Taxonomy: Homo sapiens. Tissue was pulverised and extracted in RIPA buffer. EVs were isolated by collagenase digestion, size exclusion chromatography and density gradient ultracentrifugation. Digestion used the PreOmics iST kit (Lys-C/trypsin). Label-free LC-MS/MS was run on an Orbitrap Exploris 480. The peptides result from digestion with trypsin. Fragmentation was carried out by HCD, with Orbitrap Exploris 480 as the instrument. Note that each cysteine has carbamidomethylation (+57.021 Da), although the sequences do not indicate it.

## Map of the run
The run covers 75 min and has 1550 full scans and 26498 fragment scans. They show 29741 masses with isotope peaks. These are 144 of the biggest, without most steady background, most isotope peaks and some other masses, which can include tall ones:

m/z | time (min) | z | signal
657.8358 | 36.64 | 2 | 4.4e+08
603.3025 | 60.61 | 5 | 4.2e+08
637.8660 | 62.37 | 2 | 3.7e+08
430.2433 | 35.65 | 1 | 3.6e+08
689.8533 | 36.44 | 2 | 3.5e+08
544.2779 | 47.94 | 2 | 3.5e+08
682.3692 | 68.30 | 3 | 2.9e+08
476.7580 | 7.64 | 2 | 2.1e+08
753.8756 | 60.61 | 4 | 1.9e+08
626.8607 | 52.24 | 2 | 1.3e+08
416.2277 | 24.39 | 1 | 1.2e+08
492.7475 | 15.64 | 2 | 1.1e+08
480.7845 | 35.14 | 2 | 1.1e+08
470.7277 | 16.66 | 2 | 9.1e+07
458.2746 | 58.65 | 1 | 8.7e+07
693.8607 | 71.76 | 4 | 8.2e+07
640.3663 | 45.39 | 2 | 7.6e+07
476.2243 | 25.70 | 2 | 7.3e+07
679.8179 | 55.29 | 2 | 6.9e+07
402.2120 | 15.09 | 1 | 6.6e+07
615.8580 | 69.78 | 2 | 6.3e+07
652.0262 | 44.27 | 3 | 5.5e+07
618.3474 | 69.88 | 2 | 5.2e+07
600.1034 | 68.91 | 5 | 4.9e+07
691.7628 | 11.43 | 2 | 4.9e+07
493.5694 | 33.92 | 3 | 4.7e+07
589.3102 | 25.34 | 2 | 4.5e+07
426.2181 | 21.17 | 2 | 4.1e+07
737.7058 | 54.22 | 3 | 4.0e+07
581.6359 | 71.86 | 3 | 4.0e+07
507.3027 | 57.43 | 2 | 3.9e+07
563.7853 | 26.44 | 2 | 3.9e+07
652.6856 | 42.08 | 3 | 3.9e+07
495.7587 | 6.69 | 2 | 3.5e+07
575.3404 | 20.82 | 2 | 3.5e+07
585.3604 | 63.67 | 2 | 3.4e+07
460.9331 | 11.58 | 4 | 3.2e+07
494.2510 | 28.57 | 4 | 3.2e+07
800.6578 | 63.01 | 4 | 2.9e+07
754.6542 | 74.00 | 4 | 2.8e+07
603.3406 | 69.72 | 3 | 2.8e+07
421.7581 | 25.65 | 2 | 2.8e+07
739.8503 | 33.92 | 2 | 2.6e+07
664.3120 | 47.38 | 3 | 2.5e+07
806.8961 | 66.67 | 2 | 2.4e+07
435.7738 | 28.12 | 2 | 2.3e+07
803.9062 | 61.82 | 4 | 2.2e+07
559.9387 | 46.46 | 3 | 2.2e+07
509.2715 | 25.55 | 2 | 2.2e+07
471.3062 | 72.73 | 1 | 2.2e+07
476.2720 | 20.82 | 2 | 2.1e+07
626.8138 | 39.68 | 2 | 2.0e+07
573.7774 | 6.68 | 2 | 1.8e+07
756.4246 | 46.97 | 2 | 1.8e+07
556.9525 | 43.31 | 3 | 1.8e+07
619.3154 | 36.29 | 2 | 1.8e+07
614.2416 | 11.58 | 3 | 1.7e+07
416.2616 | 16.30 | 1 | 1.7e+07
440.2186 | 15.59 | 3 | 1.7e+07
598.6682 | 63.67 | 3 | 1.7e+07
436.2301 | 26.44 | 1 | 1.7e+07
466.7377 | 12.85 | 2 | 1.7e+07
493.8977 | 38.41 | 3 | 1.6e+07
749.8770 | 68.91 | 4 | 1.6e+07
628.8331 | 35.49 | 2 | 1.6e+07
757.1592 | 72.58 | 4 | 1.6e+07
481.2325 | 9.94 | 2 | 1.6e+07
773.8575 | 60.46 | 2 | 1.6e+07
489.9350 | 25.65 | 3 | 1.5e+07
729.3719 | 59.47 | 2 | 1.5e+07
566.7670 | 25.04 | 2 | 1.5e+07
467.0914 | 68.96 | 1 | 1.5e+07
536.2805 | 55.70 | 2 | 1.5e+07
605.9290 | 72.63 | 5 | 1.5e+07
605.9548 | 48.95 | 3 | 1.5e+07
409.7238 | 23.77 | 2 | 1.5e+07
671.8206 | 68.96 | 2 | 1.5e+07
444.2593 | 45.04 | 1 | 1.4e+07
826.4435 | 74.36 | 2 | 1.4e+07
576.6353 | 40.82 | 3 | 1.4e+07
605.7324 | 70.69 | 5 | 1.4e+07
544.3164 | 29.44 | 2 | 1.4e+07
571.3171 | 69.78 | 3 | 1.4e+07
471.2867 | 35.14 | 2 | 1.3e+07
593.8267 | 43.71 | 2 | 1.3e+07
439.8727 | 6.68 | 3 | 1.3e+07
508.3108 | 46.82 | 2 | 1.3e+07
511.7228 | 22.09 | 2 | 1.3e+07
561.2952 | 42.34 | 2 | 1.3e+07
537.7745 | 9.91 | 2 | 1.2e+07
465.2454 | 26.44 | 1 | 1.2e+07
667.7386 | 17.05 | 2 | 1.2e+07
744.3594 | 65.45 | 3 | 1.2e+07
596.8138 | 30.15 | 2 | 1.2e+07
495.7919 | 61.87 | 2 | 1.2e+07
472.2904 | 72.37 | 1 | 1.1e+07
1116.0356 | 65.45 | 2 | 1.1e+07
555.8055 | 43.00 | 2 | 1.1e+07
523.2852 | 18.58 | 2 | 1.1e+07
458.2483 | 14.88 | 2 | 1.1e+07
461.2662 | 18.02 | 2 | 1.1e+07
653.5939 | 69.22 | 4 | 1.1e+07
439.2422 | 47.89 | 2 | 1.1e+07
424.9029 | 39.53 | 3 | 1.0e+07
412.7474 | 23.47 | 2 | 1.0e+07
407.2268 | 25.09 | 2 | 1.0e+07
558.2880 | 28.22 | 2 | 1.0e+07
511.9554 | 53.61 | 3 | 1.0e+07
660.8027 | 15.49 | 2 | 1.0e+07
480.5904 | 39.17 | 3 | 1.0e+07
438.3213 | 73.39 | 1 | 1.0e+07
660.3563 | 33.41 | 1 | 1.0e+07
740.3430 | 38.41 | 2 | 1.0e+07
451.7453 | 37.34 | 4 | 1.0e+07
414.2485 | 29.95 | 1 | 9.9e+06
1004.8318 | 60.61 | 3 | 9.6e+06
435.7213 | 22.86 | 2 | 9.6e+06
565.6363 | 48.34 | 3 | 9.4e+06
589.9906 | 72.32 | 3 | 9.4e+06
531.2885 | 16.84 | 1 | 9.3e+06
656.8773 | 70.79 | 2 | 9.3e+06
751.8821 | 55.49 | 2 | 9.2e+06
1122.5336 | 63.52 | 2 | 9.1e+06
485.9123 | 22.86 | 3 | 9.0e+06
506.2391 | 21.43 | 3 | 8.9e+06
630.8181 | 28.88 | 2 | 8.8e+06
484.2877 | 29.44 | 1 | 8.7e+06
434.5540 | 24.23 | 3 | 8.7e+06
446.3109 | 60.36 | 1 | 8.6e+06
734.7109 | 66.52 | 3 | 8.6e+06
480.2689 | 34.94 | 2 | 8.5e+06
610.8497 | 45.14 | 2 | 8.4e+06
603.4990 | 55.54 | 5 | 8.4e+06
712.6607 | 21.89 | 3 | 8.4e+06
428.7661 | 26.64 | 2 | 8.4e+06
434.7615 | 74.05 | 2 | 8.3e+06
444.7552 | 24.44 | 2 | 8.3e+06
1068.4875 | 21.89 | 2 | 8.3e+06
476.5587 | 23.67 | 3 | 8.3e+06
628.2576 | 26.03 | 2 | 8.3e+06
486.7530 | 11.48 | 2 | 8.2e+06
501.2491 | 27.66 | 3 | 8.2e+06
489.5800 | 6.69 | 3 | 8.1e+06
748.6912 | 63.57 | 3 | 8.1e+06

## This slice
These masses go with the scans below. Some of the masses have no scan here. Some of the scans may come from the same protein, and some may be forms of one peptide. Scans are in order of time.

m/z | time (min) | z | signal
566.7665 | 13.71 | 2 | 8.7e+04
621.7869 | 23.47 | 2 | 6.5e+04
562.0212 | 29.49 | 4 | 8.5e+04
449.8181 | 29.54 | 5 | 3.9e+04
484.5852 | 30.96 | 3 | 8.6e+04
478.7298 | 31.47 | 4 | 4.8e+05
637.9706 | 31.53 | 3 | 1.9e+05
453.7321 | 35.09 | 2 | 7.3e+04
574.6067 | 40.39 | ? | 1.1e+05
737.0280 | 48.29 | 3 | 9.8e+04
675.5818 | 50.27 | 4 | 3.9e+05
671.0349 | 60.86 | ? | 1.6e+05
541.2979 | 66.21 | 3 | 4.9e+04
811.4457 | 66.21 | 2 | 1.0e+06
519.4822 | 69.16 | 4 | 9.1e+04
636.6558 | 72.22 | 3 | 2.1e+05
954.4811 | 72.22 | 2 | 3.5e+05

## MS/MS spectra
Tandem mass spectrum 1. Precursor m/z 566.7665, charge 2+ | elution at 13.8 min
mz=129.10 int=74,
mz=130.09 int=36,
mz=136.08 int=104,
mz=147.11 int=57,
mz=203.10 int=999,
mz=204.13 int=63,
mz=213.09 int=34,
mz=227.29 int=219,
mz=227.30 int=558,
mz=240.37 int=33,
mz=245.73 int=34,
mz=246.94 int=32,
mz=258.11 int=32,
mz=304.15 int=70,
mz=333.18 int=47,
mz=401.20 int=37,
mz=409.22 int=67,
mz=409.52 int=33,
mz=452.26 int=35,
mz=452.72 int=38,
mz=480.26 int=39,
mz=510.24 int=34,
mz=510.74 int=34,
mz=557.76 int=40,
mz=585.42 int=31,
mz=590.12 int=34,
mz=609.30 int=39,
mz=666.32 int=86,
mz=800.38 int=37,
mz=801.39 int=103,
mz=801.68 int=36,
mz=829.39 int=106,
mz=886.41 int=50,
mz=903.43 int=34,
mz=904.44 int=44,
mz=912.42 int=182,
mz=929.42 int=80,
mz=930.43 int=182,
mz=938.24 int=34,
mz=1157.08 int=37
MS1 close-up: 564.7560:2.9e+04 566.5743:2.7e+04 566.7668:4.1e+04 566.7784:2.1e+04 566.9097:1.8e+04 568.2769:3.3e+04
Assigned peaks: 203.10 (y2 +PS), 304.15 (y3 +T), 409.22 (b4), 480.26 (b5 +A), 609.30 (b6 +E), 666.32 (b7 +G), 829.39 (b8 +Y), 930.43 (b9 +T), 912.42 (b9-H2O), 452.26 (a5), 801.39 (a8), 557.76 (prec-H2O++), 258.11 (internal AEG), 136.08 (imm. Y)
Likeliest peptide: VTAHAEGYTPS - almost certain
Protein: Adipocyte enhancer-binding protein 1 (AEBP1, Q8IUX7)

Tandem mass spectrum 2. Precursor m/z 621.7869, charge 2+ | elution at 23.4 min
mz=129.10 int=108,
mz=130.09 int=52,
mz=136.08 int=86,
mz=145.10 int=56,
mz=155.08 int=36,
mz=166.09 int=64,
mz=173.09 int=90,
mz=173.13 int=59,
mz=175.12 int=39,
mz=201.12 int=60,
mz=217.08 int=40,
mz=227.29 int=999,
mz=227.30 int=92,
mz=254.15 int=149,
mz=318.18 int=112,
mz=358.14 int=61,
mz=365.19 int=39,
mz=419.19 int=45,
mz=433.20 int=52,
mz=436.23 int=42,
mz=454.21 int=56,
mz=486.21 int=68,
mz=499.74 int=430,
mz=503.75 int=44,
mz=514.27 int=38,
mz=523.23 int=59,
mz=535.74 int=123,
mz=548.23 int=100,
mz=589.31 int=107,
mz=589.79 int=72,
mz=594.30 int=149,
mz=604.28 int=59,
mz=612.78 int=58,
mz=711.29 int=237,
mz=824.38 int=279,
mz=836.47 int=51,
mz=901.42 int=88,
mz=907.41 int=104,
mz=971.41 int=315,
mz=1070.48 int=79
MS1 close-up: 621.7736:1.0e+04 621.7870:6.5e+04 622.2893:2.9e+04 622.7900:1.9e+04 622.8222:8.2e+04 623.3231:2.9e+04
Assigned peaks: 318.18 (y3 +GNK), 433.20 (y4 +D), 548.23 (y5 +D), 711.29 (y6 +Y), 824.38 (y7 +L), 971.41 (y8 +M(ox)), 486.21 (y8++), 1070.48 (y9 +V), 535.74 (y9++), 173.09 (b2 +AT), 419.19 (b4 +VM(ox)), 129.10 (y1-H2O), 130.09 (y1-NH3), 907.41 (y8-CH4SO), 454.21 (y8-CH4SO++), 503.75 (y9-CH4SO++), 155.08 (b2-H2O), 254.15 (b3-H2O), 514.27 (b5-H2O), 145.10 (a2), 589.79 (prec-CH4SO++), 612.78 (prec-H2O++), 173.13 (internal TV-CO), 201.12 (internal TV), 136.08 (imm. Y)
Likeliest peptide: ATVM(ox)LYDDGNK - almost certain
Protein: Vasodilator-stimulated phosphoprotein (VASP, P50552)

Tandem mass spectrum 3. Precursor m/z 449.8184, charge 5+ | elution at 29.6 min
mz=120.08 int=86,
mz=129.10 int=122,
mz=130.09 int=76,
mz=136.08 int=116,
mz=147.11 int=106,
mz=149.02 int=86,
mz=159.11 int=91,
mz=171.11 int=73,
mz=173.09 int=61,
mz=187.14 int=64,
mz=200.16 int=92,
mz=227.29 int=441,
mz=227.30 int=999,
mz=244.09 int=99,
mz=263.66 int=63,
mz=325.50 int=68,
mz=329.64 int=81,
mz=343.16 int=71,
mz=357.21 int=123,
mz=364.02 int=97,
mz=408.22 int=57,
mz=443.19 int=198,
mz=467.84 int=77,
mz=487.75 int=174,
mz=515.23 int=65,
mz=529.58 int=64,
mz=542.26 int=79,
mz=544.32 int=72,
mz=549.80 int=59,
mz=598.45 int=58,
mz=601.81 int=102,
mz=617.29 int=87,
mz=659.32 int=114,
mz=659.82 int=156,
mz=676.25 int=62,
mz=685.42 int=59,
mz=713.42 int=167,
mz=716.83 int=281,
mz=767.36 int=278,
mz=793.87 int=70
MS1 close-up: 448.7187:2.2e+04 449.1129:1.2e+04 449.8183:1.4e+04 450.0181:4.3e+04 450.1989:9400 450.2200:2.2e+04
Assigned peaks: 147.11 (y1 +K), 487.75 (y7++), 325.50 (y7+++), 601.81 (y9++ +LD), 659.32 (y10++ +D), 716.83 (y11++ +D), 767.36 (y12++ +T), 443.19 (b4), 542.26 (b5 +V), 129.10 (y1-H2O), 130.09 (y1-NH3), 793.87 (y13-H2O++), 343.16 (internal NEV), 120.08 (imm. F), 136.08 (imm. Y), 659.82 (y10++ 13C)
Likeliest peptide: AQNEVVATDDLDFRHHSYK - highly likely
Protein: Adipocyte enhancer-binding protein 1 (AEBP1, Q8IUX7)

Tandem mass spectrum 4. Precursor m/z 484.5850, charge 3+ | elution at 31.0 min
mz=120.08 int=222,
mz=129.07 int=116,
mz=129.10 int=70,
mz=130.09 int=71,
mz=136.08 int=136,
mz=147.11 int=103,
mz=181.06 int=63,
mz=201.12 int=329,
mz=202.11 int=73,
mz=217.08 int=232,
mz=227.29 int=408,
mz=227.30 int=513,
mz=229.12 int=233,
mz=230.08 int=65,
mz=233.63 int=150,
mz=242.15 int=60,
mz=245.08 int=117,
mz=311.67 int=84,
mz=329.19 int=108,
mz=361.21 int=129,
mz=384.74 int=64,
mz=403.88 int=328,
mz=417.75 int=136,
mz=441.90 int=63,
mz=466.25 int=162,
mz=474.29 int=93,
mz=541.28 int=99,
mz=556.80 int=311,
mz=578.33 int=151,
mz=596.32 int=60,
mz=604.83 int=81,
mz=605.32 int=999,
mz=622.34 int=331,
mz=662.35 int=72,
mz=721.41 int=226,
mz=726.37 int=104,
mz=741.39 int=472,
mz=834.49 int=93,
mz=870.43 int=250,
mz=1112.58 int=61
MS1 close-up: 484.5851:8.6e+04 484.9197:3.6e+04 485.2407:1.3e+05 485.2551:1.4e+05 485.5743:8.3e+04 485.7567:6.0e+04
Assigned peaks: 329.19 (y3 +GPR), 466.25 (y4 +H), 233.63 (y4++), 622.34 (y6 +GV), 311.67 (y6++), 721.41 (y7 +V), 361.21 (y7++), 834.49 (y8 +L), 417.75 (y8++), 474.29 (y9++ +L), 604.83 (y11++ +NM(ox)), 662.35 (y12++ +N(deam)), 441.90 (y12+++), 129.07 (b2 +AG), 605.32 (y6-NH3), 596.32 (y11-NH3++)
Likeliest peptide: AGN(deam)NM(ox)LLVGVHGPR - more likely than not; else AGNN(deam)M(ox)LLVGVHGPR - less likely
Protein: Filamin-A (FLNA, P21333)

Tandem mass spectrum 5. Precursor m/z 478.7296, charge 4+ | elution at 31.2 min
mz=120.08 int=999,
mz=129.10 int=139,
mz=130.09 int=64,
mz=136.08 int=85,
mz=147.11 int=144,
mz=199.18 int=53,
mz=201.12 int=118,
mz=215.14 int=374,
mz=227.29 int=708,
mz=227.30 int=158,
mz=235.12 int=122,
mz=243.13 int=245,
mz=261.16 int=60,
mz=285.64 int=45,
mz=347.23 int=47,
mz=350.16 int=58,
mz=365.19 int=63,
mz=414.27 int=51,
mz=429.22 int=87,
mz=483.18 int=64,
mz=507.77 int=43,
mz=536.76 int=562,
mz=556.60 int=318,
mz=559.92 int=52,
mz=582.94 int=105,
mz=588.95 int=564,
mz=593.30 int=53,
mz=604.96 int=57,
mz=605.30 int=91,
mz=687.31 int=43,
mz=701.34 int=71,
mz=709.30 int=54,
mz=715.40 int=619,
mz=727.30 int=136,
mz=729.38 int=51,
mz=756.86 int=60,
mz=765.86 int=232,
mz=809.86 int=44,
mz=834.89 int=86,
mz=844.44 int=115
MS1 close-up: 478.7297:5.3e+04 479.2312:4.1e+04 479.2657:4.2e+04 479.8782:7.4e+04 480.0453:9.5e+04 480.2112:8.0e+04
Assigned peaks: 147.11 (y1 +K), 261.16 (y2 +N), 536.76 (y8++), 593.30 (y9++ +L), 701.34 (y11++ +SE), 765.86 (y12++ +E), 556.60 (y13+++ +H), 588.95 (y14+++ +P), 727.30 (b6), 129.10 (y1-H2O), 130.09 (y1-NH3), 756.86 (y12-H2O++), 709.30 (b6-H2O), 215.14 (internal EL-CO), 235.12 (internal PH), 243.13 (internal EL), 483.18 (internal HESE), 120.08 (imm. F)
Likeliest peptide: FPHESELPREWENNK - almost certain
Protein: Adipocyte enhancer-binding protein 1 (AEBP1, Q8IUX7)

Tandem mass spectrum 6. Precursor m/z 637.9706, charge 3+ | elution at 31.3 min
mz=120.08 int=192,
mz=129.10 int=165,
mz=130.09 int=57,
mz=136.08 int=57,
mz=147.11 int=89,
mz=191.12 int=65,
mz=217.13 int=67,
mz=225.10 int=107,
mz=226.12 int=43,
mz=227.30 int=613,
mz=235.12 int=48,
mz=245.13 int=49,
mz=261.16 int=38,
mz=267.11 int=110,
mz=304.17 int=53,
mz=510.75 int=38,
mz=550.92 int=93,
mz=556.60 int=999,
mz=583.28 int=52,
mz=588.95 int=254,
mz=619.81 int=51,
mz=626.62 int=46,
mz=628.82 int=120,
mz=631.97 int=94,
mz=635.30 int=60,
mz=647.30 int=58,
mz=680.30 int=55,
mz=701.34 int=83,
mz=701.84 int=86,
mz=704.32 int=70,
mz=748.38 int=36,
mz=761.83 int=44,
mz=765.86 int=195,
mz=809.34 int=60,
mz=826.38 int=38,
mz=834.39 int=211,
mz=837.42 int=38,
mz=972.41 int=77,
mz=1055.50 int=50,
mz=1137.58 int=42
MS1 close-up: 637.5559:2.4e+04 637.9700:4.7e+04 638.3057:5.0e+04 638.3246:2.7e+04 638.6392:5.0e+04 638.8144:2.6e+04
The same neutral mass as scan 5, at another charge and at about the same time. Shared peaks include that scan's y1, y2, y11++, y12++, y13+++ and y14+++.
Assigned peaks: 147.11 (y1 +K), 261.16 (y2 +N), 701.34 (y11++), 765.86 (y12++ +E), 834.39 (y13++ +H), 556.60 (y13+++), 588.95 (y14+++ +P), 245.13 (b2 +FP), 826.38 (b13++), 129.10 (y1-H2O), 130.09 (y1-NH3), 1055.50 (y8-NH3), 217.13 (a2), 631.97 (prec-H2O+++), 120.08 (imm. F), 701.84 (y11++ 13C)
Likeliest peptide: FPHESELPREWENNK - highly likely
Protein: Adipocyte enhancer-binding protein 1 (AEBP1, Q8IUX7)

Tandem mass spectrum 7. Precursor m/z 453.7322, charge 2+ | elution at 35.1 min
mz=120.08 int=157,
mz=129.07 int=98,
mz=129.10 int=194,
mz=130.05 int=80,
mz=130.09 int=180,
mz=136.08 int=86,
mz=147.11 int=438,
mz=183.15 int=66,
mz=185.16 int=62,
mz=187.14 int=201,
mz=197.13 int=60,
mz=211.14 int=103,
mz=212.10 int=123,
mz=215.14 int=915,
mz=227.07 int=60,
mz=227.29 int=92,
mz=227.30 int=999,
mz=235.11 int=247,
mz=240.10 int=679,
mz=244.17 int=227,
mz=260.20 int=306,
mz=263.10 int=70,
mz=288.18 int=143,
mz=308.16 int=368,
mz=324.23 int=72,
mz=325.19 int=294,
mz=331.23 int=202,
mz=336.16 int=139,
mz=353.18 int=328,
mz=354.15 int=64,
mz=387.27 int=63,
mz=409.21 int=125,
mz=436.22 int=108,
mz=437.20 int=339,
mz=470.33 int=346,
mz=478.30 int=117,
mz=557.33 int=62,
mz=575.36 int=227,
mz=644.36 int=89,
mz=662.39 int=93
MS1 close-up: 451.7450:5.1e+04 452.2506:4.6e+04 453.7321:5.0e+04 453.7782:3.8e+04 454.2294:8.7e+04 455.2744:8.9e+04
Assigned peaks: 147.11 (y1 +K), 260.20 (y2 +L), 331.23 (y3 +A), 478.30 (y4 +F), 575.36 (y5 +P), 288.18 (y5++), 662.39 (y6 +S), 129.10 (y1-H2O), 130.09 (y1-NH3), 227.07 (b2-H2O), 120.08 (imm. F)
Likeliest peptide: EDSPFALK - almost certain
Protein: Pregnancy zone protein (PZP, P20742)

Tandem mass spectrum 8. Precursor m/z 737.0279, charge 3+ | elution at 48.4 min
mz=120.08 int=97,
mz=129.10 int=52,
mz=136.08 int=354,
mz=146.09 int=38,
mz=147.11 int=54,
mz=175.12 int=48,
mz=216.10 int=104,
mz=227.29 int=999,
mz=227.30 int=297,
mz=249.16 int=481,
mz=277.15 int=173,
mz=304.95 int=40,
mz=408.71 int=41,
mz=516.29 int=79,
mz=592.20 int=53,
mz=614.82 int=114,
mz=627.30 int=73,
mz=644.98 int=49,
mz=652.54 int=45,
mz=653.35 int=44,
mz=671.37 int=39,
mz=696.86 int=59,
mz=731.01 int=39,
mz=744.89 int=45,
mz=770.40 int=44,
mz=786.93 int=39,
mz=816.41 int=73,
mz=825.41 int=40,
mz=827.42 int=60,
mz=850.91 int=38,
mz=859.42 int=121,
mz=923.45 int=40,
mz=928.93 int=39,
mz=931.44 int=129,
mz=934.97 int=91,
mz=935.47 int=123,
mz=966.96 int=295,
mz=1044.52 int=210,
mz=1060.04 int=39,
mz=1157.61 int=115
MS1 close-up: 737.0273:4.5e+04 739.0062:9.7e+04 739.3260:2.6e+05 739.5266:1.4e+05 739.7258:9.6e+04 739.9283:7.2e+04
Assigned peaks: 175.12 (y1 +R), 516.29 (y4 +NQV), 653.35 (y5 +H), 816.41 (y6 +Y), 408.71 (y6++), 931.44 (y7 +D), 1044.52 (y8 +L), 1157.61 (y9 +I), 614.82 (y10++ +A), 671.37 (y11++ +I), 744.89 (y12++ +M(ox)), 859.42 (y14++ +ND), 923.45 (y15++ +Q), 966.96 (y16++ +S), 644.98 (y16+++), 277.15 (b2 +YI), 827.42 (y14-CH4SO++), 850.91 (y14-NH3++), 934.97 (y16-CH4SO++), 249.16 (a2), 216.10 (internal SQ), 136.08 (imm. Y), 935.47 (y16-CH4SO++ 13C)
Likeliest peptide: YISQNDM(ox)IAILDYHNQVR - almost certain
Protein: Peptidase inhibitor 15 (PI15, O43692)

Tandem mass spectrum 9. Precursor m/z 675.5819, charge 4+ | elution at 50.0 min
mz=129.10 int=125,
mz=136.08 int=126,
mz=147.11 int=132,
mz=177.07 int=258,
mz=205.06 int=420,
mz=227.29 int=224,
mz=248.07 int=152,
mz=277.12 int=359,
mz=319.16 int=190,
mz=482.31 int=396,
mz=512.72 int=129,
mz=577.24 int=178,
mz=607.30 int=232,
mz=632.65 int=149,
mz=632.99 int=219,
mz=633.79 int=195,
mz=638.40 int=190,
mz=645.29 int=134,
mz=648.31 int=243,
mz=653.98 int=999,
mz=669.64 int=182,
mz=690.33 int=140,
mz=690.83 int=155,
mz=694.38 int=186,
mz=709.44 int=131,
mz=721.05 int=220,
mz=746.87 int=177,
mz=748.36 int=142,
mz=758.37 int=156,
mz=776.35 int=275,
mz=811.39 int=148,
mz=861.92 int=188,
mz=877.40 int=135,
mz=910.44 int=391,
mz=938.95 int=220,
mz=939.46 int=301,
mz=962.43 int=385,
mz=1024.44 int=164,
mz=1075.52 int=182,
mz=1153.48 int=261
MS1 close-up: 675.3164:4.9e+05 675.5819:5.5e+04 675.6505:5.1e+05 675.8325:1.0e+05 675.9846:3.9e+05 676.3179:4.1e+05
Assigned peaks: 482.31 (y4), 638.40 (y6 +GV), 709.44 (y7 +A), 721.05 (y20+++), 248.07 (b2 +CS), 136.08 (imm. Y)
Likeliest peptide: CSYQPTM(ox)EGVHTVHVTFAGVPIPR - about even
Protein: Filamin-A (FLNA, P21333), if the peptide is right

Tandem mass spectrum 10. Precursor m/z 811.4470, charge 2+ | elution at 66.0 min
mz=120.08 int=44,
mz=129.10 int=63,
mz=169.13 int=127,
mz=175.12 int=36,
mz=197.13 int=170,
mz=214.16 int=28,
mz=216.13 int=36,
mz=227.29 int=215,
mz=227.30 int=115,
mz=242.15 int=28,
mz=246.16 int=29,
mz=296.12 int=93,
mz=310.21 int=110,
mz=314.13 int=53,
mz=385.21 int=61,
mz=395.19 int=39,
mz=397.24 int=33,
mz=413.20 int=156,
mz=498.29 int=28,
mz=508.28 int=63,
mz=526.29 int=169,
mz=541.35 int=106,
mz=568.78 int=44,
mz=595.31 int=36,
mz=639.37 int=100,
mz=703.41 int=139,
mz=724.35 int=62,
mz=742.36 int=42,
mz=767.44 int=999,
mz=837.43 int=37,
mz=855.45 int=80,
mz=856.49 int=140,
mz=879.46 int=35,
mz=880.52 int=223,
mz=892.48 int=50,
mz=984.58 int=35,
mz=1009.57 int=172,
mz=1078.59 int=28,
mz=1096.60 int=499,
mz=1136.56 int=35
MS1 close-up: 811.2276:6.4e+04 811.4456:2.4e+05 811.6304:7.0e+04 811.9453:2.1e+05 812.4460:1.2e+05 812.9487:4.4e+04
Assigned peaks: 175.12 (y1 +R), 246.16 (y2 +A), 541.35 (y5 +PVV), 767.44 (y7 +PE), 880.52 (y8 +L), 1009.57 (y9 +E), 1096.60 (y10 +S), 703.41 (y13++ +PVL), 314.13 (b3 +DTP), 413.20 (b4 +V), 526.29 (b5 +L), 742.36 (b7 +SE), 855.45 (b8 +L), 1078.59 (y10-H2O), 296.12 (b3-H2O), 395.19 (b4-H2O), 508.28 (b5-H2O), 595.31 (b6-H2O), 724.35 (b7-H2O), 837.43 (b8-H2O), 385.21 (a4), 498.29 (a5), 169.13 (internal PV-CO), 197.13 (internal PV), 310.21 (internal PVL), 397.24 (internal PVLS), 639.37 (internal PVLSEL)
Likeliest peptide: DTPVLSELPEPVVAR - almost certain
Protein: Adipocyte enhancer-binding protein 1 (AEBP1, Q8IUX7)

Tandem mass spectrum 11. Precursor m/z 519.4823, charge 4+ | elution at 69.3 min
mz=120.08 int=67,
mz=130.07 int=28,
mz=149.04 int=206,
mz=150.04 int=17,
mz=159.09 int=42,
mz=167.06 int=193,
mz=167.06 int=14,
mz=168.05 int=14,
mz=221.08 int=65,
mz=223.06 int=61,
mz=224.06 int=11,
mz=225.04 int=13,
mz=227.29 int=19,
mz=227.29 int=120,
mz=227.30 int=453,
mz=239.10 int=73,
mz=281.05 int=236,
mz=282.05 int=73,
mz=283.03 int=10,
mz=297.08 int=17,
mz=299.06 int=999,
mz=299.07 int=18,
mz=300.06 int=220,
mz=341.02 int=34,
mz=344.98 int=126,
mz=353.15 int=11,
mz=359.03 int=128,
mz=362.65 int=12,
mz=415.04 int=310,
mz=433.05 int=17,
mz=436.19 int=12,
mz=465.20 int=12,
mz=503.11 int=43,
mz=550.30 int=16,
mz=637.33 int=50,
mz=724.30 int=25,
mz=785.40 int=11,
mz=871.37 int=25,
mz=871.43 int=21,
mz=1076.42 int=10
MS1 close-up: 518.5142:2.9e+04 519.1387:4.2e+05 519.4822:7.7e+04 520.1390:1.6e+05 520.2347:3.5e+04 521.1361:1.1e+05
Assigned peaks: 550.30 (y4), 637.33 (y5 +S), 871.43 (y7 +SF), 724.30 (b6), 362.65 (b6++), 871.37 (b7 +F), 436.19 (b7++), 353.15 (b8+++ +W), 120.08 (imm. F), 159.09 (imm. W)
Likeliest peptide: RHEDGEFWM(ox)SFSDFLR - highly likely
Protein: Calpain-2 catalytic subunit (CAPN2, P17655)

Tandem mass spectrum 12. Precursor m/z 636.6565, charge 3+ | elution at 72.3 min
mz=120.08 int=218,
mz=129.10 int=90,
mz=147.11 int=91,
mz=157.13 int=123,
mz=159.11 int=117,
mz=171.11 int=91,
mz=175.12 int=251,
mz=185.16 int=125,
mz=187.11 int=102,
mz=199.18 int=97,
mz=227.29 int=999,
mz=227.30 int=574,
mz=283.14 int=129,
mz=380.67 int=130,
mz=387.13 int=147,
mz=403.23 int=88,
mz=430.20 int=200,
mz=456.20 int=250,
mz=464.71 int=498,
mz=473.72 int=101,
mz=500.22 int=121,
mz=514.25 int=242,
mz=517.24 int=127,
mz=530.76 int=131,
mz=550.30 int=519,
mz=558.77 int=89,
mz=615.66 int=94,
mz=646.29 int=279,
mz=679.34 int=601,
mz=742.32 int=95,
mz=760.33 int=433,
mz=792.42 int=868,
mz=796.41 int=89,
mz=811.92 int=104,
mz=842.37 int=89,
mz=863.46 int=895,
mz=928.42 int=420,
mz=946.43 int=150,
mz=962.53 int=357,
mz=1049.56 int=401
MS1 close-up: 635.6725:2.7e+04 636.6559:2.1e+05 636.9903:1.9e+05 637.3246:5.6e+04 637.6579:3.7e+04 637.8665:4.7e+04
Assigned peaks: 175.12 (y1 +R), 403.23 (y3 +LD), 550.30 (y4 +F), 679.34 (y5 +E), 792.42 (y6 +L), 863.46 (y7 +A), 962.53 (y8 +V), 1049.56 (y9 +S), 517.24 (b4), 646.29 (b5 +E), 760.33 (b6 +N), 946.43 (b8 +VS), 387.13 (b3-NH3), 500.22 (b4-NH3), 742.32 (b6-H2O), 842.37 (b7-NH3), 928.42 (b8-H2O), 159.11 (internal VS-CO), 171.11 (internal VA), 187.11 (internal VS), 120.08 (imm. F)
Likeliest peptide: QM(ox)QLENVSVALEFLDR - almost certain
Protein: Filamin-A (FLNA, P21333) (or a close relative)

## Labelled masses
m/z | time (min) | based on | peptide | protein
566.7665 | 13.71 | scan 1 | VTAHAEGYTPS | AEBP1
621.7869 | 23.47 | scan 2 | ATVM(ox)LYDDGNK | VASP
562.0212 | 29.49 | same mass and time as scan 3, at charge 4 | AQNEVVATDDLDFRHHSYK | AEBP1
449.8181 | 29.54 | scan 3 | AQNEVVATDDLDFRHHSYK | AEBP1
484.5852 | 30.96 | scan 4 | AGN(deam)NM(ox)LLVGVHGPR (site uncertain) | FLNA
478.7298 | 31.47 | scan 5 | FPHESELPREWENNK | AEBP1
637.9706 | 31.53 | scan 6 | FPHESELPREWENNK | AEBP1
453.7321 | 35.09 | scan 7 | EDSPFALK | PZP
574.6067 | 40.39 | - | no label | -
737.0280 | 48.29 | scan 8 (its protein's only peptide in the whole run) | YISQNDM(ox)IAILDYHNQVR | PI15 (rests on one peptide)
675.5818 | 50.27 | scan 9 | CSYQPTM(ox)EGVHTVHVTFAGVPIPR (uncertain) | FLNA, if the peptide is right
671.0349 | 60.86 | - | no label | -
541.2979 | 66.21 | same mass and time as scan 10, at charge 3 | DTPVLSELPEPVVAR | AEBP1
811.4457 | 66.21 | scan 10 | DTPVLSELPEPVVAR | AEBP1
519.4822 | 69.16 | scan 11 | RHEDGEFWM(ox)SFSDFLR | CAPN2
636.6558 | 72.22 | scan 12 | QM(ox)QLENVSVALEFLDR | FLNA (or a close relative)
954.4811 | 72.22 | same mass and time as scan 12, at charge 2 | QM(ox)QLENVSVALEFLDR | FLNA (or a close relative)

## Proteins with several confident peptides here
- Scans 1, 3, 5, 6 and 10: 4 peptides of Adipocyte enhancer-binding protein 1 (AEBP1, Q8IUX7). These scans cover residues 504-518, 550-568, 880-894 and 953-963 of its 1158 residues.
- Scans 4 and 12: 2 peptides of Filamin-A (FLNA, P21333). These scans cover residues 101-116 and 2585-2598 of its 2647 residues. 1 of the peptides could also come from a close relative. Scan 9 may belong here too.